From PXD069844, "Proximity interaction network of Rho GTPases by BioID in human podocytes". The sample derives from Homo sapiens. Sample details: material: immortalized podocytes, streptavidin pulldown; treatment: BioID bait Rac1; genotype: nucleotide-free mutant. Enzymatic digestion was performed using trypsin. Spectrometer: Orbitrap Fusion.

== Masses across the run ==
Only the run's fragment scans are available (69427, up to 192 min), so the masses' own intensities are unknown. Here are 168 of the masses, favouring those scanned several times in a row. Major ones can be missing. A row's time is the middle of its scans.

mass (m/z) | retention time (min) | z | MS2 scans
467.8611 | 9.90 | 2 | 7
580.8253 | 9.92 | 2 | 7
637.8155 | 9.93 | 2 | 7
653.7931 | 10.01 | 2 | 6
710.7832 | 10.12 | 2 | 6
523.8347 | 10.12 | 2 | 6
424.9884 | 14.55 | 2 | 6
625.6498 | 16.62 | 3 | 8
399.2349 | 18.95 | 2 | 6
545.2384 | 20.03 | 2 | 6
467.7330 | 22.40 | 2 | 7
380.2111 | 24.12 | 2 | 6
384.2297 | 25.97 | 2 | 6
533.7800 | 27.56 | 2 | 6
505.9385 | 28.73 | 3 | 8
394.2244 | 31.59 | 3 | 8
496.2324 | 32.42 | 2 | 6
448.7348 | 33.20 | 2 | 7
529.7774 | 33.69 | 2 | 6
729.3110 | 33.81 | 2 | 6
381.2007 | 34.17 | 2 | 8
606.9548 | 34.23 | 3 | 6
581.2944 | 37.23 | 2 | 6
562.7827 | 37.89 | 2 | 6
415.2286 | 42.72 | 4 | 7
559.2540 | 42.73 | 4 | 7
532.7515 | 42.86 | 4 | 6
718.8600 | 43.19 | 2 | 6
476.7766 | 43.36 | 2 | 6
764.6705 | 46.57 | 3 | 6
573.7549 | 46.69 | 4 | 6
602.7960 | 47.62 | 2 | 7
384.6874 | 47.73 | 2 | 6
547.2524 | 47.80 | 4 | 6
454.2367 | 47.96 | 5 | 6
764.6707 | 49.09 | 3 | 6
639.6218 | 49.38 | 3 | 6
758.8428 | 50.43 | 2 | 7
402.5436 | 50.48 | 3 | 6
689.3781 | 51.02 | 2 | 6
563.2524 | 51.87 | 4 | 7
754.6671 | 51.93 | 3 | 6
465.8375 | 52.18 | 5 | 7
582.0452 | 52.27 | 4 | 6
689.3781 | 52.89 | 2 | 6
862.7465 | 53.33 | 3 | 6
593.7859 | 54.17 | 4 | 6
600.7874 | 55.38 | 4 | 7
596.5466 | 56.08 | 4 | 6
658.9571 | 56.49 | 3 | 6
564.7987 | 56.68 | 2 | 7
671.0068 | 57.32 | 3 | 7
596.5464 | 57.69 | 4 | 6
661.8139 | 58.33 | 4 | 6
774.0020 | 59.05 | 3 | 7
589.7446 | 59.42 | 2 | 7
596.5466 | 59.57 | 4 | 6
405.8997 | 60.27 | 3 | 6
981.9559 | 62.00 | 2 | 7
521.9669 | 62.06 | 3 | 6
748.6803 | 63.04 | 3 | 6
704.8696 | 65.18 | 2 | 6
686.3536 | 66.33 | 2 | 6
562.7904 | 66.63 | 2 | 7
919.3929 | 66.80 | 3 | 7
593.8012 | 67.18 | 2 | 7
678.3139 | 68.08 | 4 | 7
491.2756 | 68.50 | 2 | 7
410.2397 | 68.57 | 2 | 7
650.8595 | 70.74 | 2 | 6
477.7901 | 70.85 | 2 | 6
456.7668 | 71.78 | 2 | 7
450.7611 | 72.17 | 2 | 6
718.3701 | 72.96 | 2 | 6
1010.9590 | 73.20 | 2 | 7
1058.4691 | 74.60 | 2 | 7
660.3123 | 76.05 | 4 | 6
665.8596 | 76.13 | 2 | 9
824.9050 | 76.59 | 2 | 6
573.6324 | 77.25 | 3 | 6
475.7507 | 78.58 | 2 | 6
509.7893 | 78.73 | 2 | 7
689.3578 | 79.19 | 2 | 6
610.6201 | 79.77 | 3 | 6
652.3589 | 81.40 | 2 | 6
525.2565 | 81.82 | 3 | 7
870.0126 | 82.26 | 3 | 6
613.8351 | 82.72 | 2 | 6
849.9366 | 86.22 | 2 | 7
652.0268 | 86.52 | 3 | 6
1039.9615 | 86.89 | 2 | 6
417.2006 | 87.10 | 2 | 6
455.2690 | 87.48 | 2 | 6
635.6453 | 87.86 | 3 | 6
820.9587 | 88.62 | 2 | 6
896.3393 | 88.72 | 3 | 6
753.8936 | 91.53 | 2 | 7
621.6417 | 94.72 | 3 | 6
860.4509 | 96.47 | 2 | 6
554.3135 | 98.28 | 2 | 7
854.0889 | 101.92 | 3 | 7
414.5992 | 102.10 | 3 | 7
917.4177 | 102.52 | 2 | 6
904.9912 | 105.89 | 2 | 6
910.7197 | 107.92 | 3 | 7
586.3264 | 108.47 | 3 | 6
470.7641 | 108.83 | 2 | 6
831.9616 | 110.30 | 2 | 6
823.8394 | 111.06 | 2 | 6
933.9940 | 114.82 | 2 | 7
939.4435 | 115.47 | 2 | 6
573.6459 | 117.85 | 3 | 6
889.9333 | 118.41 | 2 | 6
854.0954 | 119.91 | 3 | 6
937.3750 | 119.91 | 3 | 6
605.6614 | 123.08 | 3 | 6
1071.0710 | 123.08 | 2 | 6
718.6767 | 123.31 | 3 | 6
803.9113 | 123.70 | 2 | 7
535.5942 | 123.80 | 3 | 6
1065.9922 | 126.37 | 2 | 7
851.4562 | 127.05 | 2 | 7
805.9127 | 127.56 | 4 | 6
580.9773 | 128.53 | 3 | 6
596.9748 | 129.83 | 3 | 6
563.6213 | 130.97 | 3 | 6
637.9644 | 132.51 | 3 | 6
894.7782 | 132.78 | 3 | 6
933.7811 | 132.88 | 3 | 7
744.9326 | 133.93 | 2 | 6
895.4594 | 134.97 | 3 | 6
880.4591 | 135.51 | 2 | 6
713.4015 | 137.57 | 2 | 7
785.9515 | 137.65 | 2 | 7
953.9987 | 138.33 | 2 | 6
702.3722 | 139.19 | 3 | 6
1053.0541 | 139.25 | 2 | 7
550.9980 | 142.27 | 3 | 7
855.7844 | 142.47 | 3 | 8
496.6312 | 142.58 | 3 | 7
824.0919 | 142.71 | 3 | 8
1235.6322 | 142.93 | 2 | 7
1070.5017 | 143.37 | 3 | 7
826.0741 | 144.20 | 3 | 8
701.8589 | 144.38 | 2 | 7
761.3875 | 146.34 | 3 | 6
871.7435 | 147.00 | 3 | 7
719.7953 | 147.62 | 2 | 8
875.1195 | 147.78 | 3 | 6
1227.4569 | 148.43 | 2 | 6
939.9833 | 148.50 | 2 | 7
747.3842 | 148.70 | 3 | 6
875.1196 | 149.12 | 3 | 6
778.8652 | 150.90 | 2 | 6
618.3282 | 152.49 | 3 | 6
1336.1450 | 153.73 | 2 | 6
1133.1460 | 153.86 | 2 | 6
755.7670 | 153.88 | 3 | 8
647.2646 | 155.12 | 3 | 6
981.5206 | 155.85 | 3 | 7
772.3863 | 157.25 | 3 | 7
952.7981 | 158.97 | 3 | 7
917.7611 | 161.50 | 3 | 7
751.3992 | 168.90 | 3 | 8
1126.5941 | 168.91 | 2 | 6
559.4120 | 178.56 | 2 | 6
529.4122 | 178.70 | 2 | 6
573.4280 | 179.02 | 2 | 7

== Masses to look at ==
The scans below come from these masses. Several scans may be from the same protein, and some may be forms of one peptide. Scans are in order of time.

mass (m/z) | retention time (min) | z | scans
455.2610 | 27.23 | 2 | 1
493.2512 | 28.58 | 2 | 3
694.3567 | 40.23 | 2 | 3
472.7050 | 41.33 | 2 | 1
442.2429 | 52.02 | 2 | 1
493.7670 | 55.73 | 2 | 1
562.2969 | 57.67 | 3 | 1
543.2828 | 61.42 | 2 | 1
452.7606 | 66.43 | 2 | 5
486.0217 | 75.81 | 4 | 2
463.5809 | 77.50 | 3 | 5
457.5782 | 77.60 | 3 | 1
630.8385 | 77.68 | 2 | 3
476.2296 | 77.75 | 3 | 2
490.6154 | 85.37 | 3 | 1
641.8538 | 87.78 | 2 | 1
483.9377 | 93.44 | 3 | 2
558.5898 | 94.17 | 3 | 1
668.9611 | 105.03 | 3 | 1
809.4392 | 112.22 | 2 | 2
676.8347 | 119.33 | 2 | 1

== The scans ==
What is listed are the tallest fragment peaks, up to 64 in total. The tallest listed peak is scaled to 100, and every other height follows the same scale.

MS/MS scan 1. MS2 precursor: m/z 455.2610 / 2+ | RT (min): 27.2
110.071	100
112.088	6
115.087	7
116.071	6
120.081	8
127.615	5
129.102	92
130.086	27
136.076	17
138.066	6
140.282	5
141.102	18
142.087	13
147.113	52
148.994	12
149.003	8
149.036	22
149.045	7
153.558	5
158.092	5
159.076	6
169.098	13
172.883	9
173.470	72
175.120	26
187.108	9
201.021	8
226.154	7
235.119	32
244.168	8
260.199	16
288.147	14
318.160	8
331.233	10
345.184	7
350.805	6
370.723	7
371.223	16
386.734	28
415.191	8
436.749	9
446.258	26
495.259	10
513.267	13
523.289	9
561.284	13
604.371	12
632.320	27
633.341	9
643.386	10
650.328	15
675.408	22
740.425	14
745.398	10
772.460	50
Best match: HPASSVALK, 99%
From: Disintegrin and metalloproteinase domain-containing protein 8 (ADAM8, P78325)
Marked peaks:
- y1+, 147.113
- y2+, 260.199
- y3+, 331.233
- y6+, 604.371
- y7+, 675.408
- y8+, 772.460
- y8++, 386.734
- b2+, 235.119
- b7+, 650.328
- y1-H2O+, 129.102
- y1-NH3+, 130.086
- b3-H2O+, 288.147
- b6-H2O+, 561.284
- b7-H2O+, 632.320
- b8-H2O+, 745.398
- p-H2O++, 446.258
- int. PA-CO, 141.102
- int. AS, 159.076
- int. PA, 169.098
- int. SV, 187.108
- int. PASSVA, 513.267
- imm(H), 110.071

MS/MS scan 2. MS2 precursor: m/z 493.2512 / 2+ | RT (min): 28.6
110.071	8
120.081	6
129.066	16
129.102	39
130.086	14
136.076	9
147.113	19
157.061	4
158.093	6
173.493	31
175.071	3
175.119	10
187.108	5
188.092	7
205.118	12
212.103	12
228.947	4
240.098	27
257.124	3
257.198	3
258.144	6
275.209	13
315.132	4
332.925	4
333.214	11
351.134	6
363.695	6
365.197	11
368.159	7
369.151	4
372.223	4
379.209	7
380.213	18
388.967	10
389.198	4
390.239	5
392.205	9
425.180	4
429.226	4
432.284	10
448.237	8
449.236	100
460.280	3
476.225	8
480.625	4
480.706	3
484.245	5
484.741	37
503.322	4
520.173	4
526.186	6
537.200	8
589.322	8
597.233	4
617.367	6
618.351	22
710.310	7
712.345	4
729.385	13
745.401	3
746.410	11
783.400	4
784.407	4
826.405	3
Best match: [Gln->pyro-Glu]-QQENIDKK, 99%
From: Protein diaphanous homolog 2 (DIAPH2, O60879)
Marked peaks:
- y1+, 147.113
- y2+, 275.209
- y3+, 390.239
- y4+, 503.322
- y5+, 617.367
- y6+, 746.410
- b2+, 240.098
- y1-H2O+, 129.102
- y1-NH3+, 130.086
- y2-H2O+, 257.198
- y3-H2O+, 372.223
- y6-NH3+, 729.385
- y6-NH3++, 365.197
- y7-NH3++, 429.226
- b3-H2O+, 351.134
- a2+, 212.103
- p-H2O++, 484.245
- p-NH3++, 484.741

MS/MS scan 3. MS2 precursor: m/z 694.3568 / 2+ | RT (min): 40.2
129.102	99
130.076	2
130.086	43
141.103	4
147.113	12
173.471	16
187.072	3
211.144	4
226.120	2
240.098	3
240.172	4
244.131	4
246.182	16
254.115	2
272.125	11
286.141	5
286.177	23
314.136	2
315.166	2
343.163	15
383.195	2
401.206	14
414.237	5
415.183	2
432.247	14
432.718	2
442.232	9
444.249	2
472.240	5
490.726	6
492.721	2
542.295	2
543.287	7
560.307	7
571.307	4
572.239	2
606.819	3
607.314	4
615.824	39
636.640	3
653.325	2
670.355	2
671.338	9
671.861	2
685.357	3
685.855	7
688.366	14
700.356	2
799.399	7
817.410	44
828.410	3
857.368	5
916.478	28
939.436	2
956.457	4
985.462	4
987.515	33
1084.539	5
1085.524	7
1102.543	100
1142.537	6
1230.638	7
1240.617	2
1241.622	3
Best match: QPDSLSSIENAVK, 90%
From: Interphotoreceptor matrix proteoglycan 2 (IMPG2, Q9BZV3)
Marked peaks:
- y1+, 147.113
- y2+, 246.182
- y5+, 560.307
- b2+, 226.120
- b8+, 828.410
- b11+, 1142.537
- b12+, 1241.622
- y1-H2O+, 129.102
- y1-NH3+, 130.086
- y4-NH3+, 414.237
- y5-H2O+, 542.295
- y5-NH3+, 543.287
- b9-H2O+, 939.436
- p-H2O++, 685.357
- p-NH3++, 685.855

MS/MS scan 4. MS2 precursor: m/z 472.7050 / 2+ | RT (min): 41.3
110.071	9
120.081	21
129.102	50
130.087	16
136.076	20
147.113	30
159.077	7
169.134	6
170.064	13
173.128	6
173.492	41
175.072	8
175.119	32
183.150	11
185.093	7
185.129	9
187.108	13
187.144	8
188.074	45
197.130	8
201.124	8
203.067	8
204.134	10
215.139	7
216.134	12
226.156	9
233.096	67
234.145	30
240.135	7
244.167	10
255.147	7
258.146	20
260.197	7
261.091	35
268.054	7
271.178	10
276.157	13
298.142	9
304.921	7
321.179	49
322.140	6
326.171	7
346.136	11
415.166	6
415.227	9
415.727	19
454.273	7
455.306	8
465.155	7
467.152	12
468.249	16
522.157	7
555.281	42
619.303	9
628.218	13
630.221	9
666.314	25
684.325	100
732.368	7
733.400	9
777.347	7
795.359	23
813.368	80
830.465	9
Best match: MEESFSSK, 99%
From: Lamina-associated polypeptide 2, isoforms beta/gamma (TMPO, P42167)
Marked peaks:
- y1+, 147.113
- y2+, 234.145
- y3+, 321.179
- y4+, 468.249
- y5+, 555.281
- y6+, 684.325
- y7+, 813.368
- b2+, 261.091
- y1-H2O+, 129.102
- y1-NH3+, 130.087
- y2-H2O+, 216.134
- y6-H2O+, 666.314
- y7-H2O+, 795.359
- a2+, 233.096
- int. SS, 175.072
- int. SFS, 322.140
- imm(F), 120.081

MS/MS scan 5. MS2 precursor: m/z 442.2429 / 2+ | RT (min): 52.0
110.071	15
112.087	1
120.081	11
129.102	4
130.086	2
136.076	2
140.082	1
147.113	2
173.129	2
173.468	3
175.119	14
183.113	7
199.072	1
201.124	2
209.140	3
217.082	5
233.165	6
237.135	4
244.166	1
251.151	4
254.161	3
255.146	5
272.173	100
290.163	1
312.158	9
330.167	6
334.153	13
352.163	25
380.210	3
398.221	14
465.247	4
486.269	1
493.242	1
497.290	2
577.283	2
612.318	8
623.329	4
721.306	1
Best match: FLHVDPR, 95%
From: Lamina-associated polypeptide 2, isoforms beta/gamma (TMPO, P42167)
Marked peaks:
- y1+, 175.119
- y2+, 272.173
- y4+, 486.269
- y5+, 623.329
- b3+, 398.221
- b4+, 497.290
- b5+, 612.318
- y2-H2O+, 254.161
- y2-NH3+, 255.146
- b3-H2O+, 380.210
- a2+, 233.165
- int. HV-CO, 209.140
- int. HV, 237.135
- int. LH, 251.151
- int. VDP, 312.158
- int. HVD, 352.163
- int. LHVD, 465.247
- imm(H), 110.071
- imm(R-NH3), 112.087
- imm(F), 120.081

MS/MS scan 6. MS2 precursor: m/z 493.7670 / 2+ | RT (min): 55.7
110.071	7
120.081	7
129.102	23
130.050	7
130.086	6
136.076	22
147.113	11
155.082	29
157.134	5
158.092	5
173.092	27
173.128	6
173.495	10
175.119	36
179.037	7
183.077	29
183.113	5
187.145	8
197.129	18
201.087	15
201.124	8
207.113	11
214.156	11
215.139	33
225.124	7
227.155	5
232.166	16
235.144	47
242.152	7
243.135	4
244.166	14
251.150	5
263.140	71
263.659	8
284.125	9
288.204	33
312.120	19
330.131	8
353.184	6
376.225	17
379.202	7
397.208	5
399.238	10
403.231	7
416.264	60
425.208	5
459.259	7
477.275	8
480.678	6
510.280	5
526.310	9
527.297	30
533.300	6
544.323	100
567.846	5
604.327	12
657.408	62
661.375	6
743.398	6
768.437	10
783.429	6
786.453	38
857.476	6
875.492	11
Best match: EAELQQLR, 90%; or EAEIQQLR, 5%
Leucine and isoleucine cannot be told apart here.
From: Protein diaphanous homolog 2 (DIAPH2, O60879) (or a close relative)
Marked peaks (top candidate):
- y1+, 175.119
- y2+, 288.204
- y3+, 416.264
- y4+, 544.323
- y5+, 657.408
- y6+, 786.453
- b2+, 201.087
- b3+, 330.131
- y1-NH3+, 158.092
- y3-NH3+, 399.238
- y4-H2O+, 526.310
- y4-NH3+, 527.297
- y6-H2O+, 768.437
- b2-H2O+, 183.077
- b3-H2O+, 312.120
- b4-H2O+, 425.208
- a2+, 173.092
- int. LQ-CO, 214.156
- int. EL-CO, 215.139
- int. EL-H2O, 225.124
- int. LQ, 242.152
- int. EL, 243.135

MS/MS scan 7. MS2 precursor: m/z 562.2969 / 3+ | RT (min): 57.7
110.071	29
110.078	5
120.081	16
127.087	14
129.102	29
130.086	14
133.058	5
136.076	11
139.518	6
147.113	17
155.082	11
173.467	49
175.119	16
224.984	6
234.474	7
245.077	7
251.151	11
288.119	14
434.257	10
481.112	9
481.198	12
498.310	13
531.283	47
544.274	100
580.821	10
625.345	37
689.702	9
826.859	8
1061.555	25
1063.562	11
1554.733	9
Best match: GPQELVPTTHPGQPAR, 90%
From: Disintegrin and metalloproteinase domain-containing protein 8 (ADAM8, P78325)
Marked peaks:
- y1+, 175.119
- y6+, 625.345
- y10+, 1061.555
- y10++, 531.283
- y11++, 580.821
- b2+, 155.082
- a2+, 127.087
- imm(H), 110.071

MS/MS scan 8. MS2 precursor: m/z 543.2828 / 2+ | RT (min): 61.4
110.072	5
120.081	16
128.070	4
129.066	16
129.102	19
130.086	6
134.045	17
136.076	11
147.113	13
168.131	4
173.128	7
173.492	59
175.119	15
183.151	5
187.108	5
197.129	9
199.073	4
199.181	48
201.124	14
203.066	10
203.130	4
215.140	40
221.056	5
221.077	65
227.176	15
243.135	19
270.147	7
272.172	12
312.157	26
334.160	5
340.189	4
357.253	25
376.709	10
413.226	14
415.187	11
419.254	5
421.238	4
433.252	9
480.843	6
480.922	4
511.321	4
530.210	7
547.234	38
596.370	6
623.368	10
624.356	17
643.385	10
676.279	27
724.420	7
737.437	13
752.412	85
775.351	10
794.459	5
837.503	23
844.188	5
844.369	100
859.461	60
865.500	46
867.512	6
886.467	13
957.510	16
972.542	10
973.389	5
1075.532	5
Best match: GAAGRPLELSD, 99%
From: Lamina-associated polypeptide 2, isoforms beta/gamma (TMPO, P42167)
Marked peaks:
- y1+, 134.045
- y2+, 221.077
- y3+, 334.160
- y8+, 886.467
- y9+, 957.510
- b2+, 129.066
- b5+, 413.226
- b7+, 623.368
- b8+, 752.412
- b8++, 376.709
- b9+, 865.500
- b9++, 433.252
- y2-H2O+, 203.066
- a8+, 724.420
- a9+, 837.503
- int. PLE, 340.189

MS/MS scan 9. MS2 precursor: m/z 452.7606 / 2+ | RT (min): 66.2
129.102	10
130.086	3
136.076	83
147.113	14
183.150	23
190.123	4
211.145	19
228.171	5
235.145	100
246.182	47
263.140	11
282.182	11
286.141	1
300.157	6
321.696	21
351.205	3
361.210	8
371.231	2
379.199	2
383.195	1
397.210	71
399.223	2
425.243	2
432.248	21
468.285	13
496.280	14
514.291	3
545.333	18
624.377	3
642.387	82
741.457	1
Best match: YVPLADVK, 99%
From: Lamina-associated polypeptide 2, isoforms beta/gamma (TMPO, P42167)
Marked peaks:
- y1+, 147.113
- y2+, 246.182
- y3+, 361.210
- y4+, 432.248
- y5+, 545.333
- y6+, 642.387
- y6++, 321.696
- y7+, 741.457
- y7++, 371.231
- b2+, 263.140
- y1-H2O+, 129.102
- y1-NH3+, 130.086
- y2-H2O+, 228.171
- y6-H2O+, 624.377
- a2+, 235.145
- int. PL-CO, 183.150
- int. PL, 211.145
- int. PLA, 282.182
- int. ADV, 286.141
- int. LAD, 300.157
- int. PLAD, 397.210
- int. LADV, 399.223
- int. PLADV, 496.280
- imm(Y), 136.076

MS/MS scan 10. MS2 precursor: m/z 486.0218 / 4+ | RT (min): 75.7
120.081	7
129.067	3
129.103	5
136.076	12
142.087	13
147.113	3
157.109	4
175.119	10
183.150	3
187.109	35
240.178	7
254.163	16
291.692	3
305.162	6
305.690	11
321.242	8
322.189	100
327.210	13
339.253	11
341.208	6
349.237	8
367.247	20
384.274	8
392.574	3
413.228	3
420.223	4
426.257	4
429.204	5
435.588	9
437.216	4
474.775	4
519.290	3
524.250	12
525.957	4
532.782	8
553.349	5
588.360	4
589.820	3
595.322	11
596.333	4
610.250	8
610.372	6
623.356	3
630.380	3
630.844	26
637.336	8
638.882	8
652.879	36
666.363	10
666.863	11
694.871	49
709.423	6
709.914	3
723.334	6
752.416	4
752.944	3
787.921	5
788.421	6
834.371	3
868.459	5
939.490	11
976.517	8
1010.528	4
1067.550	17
Best match: RPIK[Carboxymethyl]GAAGRPLELSDFR, 75%
From: Lamina-associated polypeptide 2, isoforms beta/gamma (TMPO, P42167), if the peptide is right
Marked peaks:
- y1+, 175.119
- y2+, 322.189
- y3+, 437.216
- y4+, 524.250
- y5+, 637.336
- y8+, 976.517
- y10++, 595.322
- y11++, 630.844
- y12++, 666.363
- y13++, 694.871
- y14++, 787.921
- b2+, 254.163
- b3+, 367.247
- b4+, 553.349
- b5+, 610.372
- b5++, 305.690
- b6++, 341.208
- b11++, 588.360
- b11+++, 392.574
- b12++, 652.879
- b12+++, 435.588
- b13++, 709.423
- b14++, 752.944
- y1-H2O+, 157.109
- y2-NH3+, 305.162
- b3-H2O+, 349.237
- b9-NH3++, 474.775
- a3+, 339.253
- int. GA, 129.067
- imm(F), 120.081
- y12++ 13C, 666.863
- y14++ 13C, 788.421

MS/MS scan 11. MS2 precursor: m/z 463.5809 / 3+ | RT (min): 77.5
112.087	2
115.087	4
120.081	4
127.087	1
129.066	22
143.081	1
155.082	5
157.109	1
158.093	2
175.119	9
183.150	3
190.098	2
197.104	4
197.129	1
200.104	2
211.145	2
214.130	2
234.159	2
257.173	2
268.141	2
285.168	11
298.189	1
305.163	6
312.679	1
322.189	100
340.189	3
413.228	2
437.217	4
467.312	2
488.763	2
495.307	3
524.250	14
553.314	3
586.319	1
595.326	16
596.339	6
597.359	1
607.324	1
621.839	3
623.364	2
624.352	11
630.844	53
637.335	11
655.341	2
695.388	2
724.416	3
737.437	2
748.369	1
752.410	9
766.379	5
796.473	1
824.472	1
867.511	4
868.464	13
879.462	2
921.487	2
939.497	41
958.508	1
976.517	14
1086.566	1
Relative to scan 8, the neutral mass is about 303.17 Da heavier. Recurring here: that scan's b2+, b5+, b7+ and b8+. Moved by the same mass: that scan's y1+ to 437.217 (y3+ here), y2+ to 524.250 (y4+ here), y3+ to 637.335 (y5+ here).
Best match: GAAGRPLELSDFR, 99%
From: Lamina-associated polypeptide 2, isoforms beta/gamma (TMPO, P42167)
Marked peaks:
- y1+, 175.119
- y2+, 322.189
- y3+, 437.217
- y4+, 524.250
- y5+, 637.335
- y6+, 766.379
- y7+, 879.462
- y8+, 976.517
- y8++, 488.763
- y10++, 595.326
- y11++, 630.844
- b2+, 129.066
- b3+, 200.104
- b5+, 413.228
- b7+, 623.364
- b8+, 752.410
- y1-H2O+, 157.109
- y1-NH3+, 158.093
- y2-NH3+, 305.163
- y6-H2O+, 748.369
- y8-H2O+, 958.508
- y10-H2O++, 586.319
- y11-H2O++, 621.839
- a8+, 724.416
- int. AA-CO, 115.087
- int. AA, 143.081
- int. PL-CO, 183.150
- int. PL, 211.145
- int. GR, 214.130
- int. AGR, 285.168
- int. PLE, 340.189
- imm(R-NH3), 112.087
- imm(F), 120.081

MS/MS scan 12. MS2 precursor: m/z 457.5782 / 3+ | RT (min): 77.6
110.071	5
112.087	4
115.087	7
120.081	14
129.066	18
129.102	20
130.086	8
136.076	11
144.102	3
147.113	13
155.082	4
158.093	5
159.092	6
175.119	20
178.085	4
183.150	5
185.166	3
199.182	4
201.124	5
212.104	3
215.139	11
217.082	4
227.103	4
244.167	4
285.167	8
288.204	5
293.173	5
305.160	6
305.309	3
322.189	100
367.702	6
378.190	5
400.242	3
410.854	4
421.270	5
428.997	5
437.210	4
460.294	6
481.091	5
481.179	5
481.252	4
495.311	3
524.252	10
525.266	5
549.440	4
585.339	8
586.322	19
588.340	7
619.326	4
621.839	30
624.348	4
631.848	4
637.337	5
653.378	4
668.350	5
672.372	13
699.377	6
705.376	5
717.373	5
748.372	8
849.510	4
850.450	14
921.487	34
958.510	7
Compared with scan 11, this peptide measures about 18.01 Da lighter. The peaks in common include that scan's b2+, y1+, y2+, y3+, y4+ and y5+. Shifted by that mass, divided by the ion's charge: scan 11's y6+ to 748.372, y8+ to 958.510, y10++ to 586.322, y11++ to 621.839.
Best match: GAAGRPLE[Dehydrated]LSDFR, 85%
From: Lamina-associated polypeptide 2, isoforms beta/gamma (TMPO, P42167)
Marked peaks:
- y1+, 175.119
- y2+, 322.189
- y3+, 437.210
- y4+, 524.252
- y5+, 637.337
- y6+, 748.372
- y8+, 958.510
- y10++, 586.322
- y11++, 621.839
- b2+, 129.066
- b8++, 367.702
- b11++, 525.266
- y1-NH3+, 158.093
- y2-NH3+, 305.160
- y5-H2O+, 619.326
- b8-NH3+, 717.373
- int. LS, 201.124
- int. AGR, 285.167
- imm(R-NH3), 112.087
- imm(F), 120.081

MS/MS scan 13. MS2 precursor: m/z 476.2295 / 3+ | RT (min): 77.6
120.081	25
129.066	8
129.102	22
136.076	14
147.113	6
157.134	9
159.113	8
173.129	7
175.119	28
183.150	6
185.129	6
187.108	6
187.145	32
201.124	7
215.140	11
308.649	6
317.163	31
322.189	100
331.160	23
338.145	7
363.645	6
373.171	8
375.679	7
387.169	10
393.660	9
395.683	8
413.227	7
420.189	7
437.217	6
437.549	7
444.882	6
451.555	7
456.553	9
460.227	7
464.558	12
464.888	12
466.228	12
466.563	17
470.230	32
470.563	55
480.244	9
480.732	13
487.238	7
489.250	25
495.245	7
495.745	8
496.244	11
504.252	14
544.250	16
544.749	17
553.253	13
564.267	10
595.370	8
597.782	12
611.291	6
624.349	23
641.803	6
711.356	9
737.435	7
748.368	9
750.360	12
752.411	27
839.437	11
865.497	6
Best match: not identified

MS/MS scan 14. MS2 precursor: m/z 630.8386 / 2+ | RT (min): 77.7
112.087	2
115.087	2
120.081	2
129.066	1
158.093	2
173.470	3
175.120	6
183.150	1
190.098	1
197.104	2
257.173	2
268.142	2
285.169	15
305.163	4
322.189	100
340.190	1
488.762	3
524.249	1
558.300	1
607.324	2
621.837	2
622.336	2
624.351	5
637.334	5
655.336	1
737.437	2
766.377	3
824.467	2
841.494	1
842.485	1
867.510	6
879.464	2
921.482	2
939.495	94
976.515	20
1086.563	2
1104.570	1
Compared with scan 11, the neutral mass is about 128.06 Da lighter. Recurring here: scan 11's y1+, y2+, y4+, y5+, y6+, y7+, y8+ and y8++. Moved by the same mass: that scan's b5+ to 285.169 (b3+ here), b8+ to 624.351 (b6+ here).
Best match: AGRPLELSDFR, 99%
From: Lamina-associated polypeptide 2, isoforms beta/gamma (TMPO, P42167)
Marked peaks:
- y1+, 175.120
- y2+, 322.189
- y4+, 524.249
- y5+, 637.334
- y6+, 766.377
- y7+, 879.464
- y8+, 976.515
- y8++, 488.762
- b2+, 129.066
- b3+, 285.169
- b6+, 624.351
- b7+, 737.437
- b8+, 824.467
- b9+, 939.495
- b10+, 1086.563
- y1-NH3+, 158.093
- y2-NH3+, 305.163
- y9-NH3++, 558.300
- b3-NH3+, 268.142
- b6-NH3+, 607.324
- b9-H2O+, 921.482
- a3+, 257.173
- p-H2O++, 621.837
- int. PLE, 340.190
- int. PLELSD, 655.336
- imm(R-NH3), 112.087
- imm(F), 120.081
- p-H2O++ 13C, 622.336

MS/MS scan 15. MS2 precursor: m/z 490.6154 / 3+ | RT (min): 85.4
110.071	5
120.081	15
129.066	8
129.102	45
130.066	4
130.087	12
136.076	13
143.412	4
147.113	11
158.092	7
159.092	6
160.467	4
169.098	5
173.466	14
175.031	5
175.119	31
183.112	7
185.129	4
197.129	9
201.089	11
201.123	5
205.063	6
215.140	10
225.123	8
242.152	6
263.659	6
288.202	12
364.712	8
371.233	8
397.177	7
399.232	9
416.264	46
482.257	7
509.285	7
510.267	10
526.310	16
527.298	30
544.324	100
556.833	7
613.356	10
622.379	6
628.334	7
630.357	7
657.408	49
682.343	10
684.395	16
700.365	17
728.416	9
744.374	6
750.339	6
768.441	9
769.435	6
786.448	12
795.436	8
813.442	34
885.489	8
Best match: IKELEAEIQQLR, 98%
From: Protein diaphanous homolog 2 (DIAPH2, O60879)
Marked peaks:
- y1+, 175.119
- y2+, 288.202
- y3+, 416.264
- y4+, 544.324
- y5+, 657.408
- y6+, 786.448
- b3+, 371.233
- b5+, 613.356
- b6+, 684.395
- b7+, 813.442
- y1-NH3+, 158.092
- y3-NH3+, 399.232
- y4-H2O+, 526.310
- y4-NH3+, 527.298
- y6-H2O+, 768.441
- y6-NH3+, 769.435
- b7-H2O+, 795.436
- int. EA, 201.089
- int. IQ, 242.152

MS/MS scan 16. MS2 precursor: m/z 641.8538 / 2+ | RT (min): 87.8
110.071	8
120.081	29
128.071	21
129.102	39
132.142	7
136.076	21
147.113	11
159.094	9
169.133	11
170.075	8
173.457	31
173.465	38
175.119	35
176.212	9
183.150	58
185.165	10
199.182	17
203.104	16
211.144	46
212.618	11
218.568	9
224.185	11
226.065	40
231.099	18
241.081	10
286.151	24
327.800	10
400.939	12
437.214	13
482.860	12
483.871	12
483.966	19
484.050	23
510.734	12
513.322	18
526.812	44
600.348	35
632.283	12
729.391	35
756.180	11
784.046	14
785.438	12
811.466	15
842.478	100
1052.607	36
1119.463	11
Best match: TEPILESPLQR, 99%
From: TRAF2 and NCK-interacting protein kinase (TNIK, Q9UKE5)
Marked peaks:
- y1+, 175.119
- y4+, 513.322
- y5+, 600.348
- y6+, 729.391
- y7+, 842.478
- y9+, 1052.607
- y9++, 526.812
- b2+, 231.099
- y2-NH3+, 286.151
- a2+, 203.104

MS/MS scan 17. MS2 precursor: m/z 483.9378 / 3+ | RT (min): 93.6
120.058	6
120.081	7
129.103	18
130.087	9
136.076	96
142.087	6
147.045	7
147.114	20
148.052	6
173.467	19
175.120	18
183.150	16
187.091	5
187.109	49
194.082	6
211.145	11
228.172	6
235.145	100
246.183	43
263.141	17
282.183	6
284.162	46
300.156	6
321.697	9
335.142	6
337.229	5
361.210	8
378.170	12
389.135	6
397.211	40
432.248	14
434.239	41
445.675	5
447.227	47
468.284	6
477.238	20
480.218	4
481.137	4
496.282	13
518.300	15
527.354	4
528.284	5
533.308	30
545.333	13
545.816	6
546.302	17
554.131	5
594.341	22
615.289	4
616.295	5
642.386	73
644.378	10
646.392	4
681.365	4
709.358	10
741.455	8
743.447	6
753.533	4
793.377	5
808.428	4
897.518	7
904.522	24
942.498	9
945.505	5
Compared with scan 9, the neutral mass is about 545.28 Da heavier. Recurring here: scan 9's y1+, y2+, y3+, y4+, y5+, y6+, y6++ and y7+.
Best match: YVPK[Carboxymethyl]YVPLADVK, 75%
From: Lamina-associated polypeptide 2, isoforms beta/gamma (TMPO, P42167), if the peptide is right
Marked peaks:
- y1+, 147.114
- y2+, 246.183
- y3+, 361.210
- y4+, 432.248
- y5+, 545.333
- y6+, 642.386
- y6++, 321.697
- y7+, 741.455
- y8+, 904.522
- y9++, 545.816
- y10++, 594.341
- b2+, 263.141
- b5+, 709.358
- b6+, 808.428
- y1-H2O+, 129.103
- y1-NH3+, 130.087
- y2-H2O+, 228.172
- b4-H2O+, 528.284
- a2+, 235.145
- a5+, 681.365
- int. PL-CO, 183.150
- int. PL, 211.145
- int. PLA, 282.183
- int. PK[Carboxymethyl], 284.162
- int. LAD, 300.156
- int. PLAD, 397.211
- int. PK[Carboxymethyl]Y, 447.227
- int. PLADV, 496.282
- imm(Y), 136.076

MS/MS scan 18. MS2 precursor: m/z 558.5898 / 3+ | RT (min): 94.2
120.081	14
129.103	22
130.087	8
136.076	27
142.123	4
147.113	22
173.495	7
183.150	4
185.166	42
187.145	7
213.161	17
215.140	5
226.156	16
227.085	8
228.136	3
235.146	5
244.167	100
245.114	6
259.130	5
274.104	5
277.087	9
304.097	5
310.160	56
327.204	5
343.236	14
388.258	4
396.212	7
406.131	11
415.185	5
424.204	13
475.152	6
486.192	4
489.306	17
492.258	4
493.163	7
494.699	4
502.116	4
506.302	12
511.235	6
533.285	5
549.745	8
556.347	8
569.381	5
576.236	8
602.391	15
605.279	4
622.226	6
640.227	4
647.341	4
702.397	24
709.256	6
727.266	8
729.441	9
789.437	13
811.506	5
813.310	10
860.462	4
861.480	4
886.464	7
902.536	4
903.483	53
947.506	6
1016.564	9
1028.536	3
Best match: M[Oxidation]EESFSSK[Biotin]YVPK, 90%
From: Lamina-associated polypeptide 2, isoforms beta/gamma (TMPO, P42167)
Marked peaks:
- y1+, 147.113
- y2+, 244.167
- y3+, 343.236
- y4+, 506.302
- y6+, 947.506
- b2+, 277.087
- b3+, 406.131
- b4+, 493.163
- b5+, 640.227
- b6+, 727.266
- y1-H2O+, 129.103
- y1-NH3+, 130.087
- y2-H2O+, 226.156
- b4-H2O+, 475.152
- b5-CH4SO+, 576.236
- b5-H2O+, 622.226
- b6-H2O+, 709.256
- int. SK[Biotin]Y, 605.279
- imm(F), 120.081
- imm(Y), 136.076

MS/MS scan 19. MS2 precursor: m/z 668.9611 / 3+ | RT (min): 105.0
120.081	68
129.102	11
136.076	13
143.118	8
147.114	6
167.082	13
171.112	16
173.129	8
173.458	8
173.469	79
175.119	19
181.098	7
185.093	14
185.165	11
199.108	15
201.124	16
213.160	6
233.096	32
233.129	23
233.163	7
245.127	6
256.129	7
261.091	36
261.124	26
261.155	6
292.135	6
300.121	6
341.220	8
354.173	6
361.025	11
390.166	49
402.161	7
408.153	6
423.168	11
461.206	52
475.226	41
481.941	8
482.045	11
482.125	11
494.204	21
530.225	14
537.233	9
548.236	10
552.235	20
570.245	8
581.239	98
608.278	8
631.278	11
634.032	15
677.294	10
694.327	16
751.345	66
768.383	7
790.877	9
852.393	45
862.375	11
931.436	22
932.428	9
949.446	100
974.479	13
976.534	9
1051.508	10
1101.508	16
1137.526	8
Best match: EMFPYEASTPTGISASC[Carboxymethyl]R, 99%
From: Lamina-associated polypeptide 2, isoforms beta/gamma (TMPO, P42167)
Marked peaks:
- y1+, 175.119
- y3+, 423.168
- y4+, 494.204
- y5+, 581.239
- y6+, 694.327
- y7+, 751.345
- y8+, 852.393
- y9+, 949.446
- y9++, 475.226
- y11+, 1137.526
- b2+, 261.091
- y6-NH3+, 677.294
- y9-H2O+, 931.436
- y9-NH3+, 932.428
- a2+, 233.096
- int. GI-CO, 143.118
- int. GI, 171.112
- int. IS-CO, 173.129
- int. TP-H2O, 181.098
- int. TP, 199.108
- int. IS, 201.124
- int. PY-CO, 233.129
- int. FP, 245.127
- int. PTG, 256.129
- int. PY, 261.124
- int. PYE, 390.166
- int. PYEA, 461.206
- int. FPYE, 537.233
- int. PYEAS, 548.236
- imm(F), 120.081
- imm(Y), 136.076

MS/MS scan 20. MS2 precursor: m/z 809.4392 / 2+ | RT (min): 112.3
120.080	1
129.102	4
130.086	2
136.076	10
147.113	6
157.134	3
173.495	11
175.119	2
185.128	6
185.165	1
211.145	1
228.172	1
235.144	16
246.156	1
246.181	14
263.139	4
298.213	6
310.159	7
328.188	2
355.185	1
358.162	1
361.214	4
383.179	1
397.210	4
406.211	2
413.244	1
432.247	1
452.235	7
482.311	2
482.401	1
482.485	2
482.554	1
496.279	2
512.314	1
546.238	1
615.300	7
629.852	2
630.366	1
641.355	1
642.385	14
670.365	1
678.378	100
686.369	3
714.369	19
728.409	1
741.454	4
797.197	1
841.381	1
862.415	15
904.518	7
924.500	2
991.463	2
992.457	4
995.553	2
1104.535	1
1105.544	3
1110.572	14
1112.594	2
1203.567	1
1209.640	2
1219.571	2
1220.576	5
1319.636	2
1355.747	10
Relative to scan 9, this peptide measures about 713.36 Da heavier. Shared peaks include scan 9's b2+, y1+, y2+, y3+, y4+, y6+ and y7+. Moved by the same mass, divided by the ion's charge: that scan's y6++ to 678.378 (y10++ here).
Best match: YVPK[Biotin]YVPLADVK, 90%
From: Lamina-associated polypeptide 2, isoforms beta/gamma (TMPO, P42167)
Marked peaks:
- y1+, 147.113
- y2+, 246.181
- y3+, 361.214
- y4+, 432.247
- y6+, 642.385
- y7+, 741.454
- y8+, 904.518
- y9++, 629.852
- y10+, 1355.747
- y10++, 678.378
- b2+, 263.139
- b4+, 714.369
- y1-H2O+, 129.102
- y1-NH3+, 130.086
- y2-H2O+, 228.172
- a2+, 235.144
- a4+, 686.369
- int. LA-CO, 157.134
- int. LA, 185.128
- int. PL, 211.145
- int. PLAD, 397.210
- int. PK[Biotin], 452.235
- int. PLADV, 496.279
- int. PK[Biotin]Y, 615.300
- int. PK[Biotin]YVPL, 924.500
- imm(Y), 136.076

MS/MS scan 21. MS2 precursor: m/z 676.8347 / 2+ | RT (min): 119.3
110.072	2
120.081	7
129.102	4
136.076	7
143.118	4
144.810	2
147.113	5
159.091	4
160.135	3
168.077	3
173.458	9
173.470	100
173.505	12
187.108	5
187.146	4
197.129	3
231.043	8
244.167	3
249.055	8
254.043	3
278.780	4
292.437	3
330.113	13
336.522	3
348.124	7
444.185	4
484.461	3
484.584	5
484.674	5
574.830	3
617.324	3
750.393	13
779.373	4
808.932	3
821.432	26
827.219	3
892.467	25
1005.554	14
Best match: C[Carboxymethyl]SVLAAANSVFGR, 90%
From: DNA replication licensing factor MCM5 (MCM5, P33992)
Marked peaks:
- y7+, 750.393
- y8+, 821.432
- y9+, 892.467
- y10+, 1005.554
- b2+, 249.055
- b3+, 348.124
- b2-H2O+, 231.043
- b3-H2O+, 330.113
- imm(F), 120.081

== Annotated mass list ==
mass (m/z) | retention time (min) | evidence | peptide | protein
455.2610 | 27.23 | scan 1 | HPASSVALK | ADAM8
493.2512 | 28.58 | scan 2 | [Gln->pyro-Glu]-QQENIDKK | DIAPH2
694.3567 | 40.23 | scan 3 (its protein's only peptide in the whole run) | QPDSLSSIENAVK | IMPG2 (rests on one peptide)
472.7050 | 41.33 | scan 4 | MEESFSSK | TMPO
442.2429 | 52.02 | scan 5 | FLHVDPR | TMPO
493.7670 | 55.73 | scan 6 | EAELQQLR | DIAPH2 (or a close relative)
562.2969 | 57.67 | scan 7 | GPQELVPTTHPGQPAR | ADAM8
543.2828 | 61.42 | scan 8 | GAAGRPLELSD | TMPO
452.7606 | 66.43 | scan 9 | YVPLADVK | TMPO
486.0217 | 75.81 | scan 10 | RPIK[Carboxymethyl]GAAGRPLELSDFR (uncertain) | TMPO, if the peptide is right
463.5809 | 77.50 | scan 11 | GAAGRPLELSDFR | TMPO
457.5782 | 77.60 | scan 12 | GAAGRPLE[Dehydrated]LSDFR | TMPO
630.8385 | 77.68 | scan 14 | AGRPLELSDFR | TMPO
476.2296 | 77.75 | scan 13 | unknown | -
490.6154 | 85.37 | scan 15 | IKELEAEIQQLR | DIAPH2
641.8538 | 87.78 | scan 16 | TEPILESPLQR | TNIK
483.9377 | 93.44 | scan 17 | YVPK[Carboxymethyl]YVPLADVK (uncertain) | TMPO, if the peptide is right
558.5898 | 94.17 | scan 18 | M[Oxidation]EESFSSK[Biotin]YVPK | TMPO
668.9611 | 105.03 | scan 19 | EMFPYEASTPTGISASC[Carboxymethyl]R | TMPO
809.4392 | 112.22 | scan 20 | YVPK[Biotin]YVPLADVK | TMPO
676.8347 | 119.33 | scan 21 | C[Carboxymethyl]SVLAAANSVFGR | MCM5

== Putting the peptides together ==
- Scans 1 and 7: 2 peptides of Disintegrin and metalloproteinase domain-containing protein 8 (ADAM8, P78325). These scans cover residues 722-746 of its 824 residues.
- Scans 2, 6 and 15: 3 peptides of Protein diaphanous homolog 2 (DIAPH2, O60879). These scans cover residues 221-228 and 525-536 of its 1101 residues. 1 of the peptides could also come from a close relative.
- Scans 4, 5, 8, 9, 11, 12, 14, 18, 19 and 20: 9 peptides of Lamina-associated polypeptide 2, isoforms beta/gamma (TMPO, P42167). These scans cover residues 347-364, 369-401 and 445-451 of its 454 residues. Scans 10 and 17 may belong here too.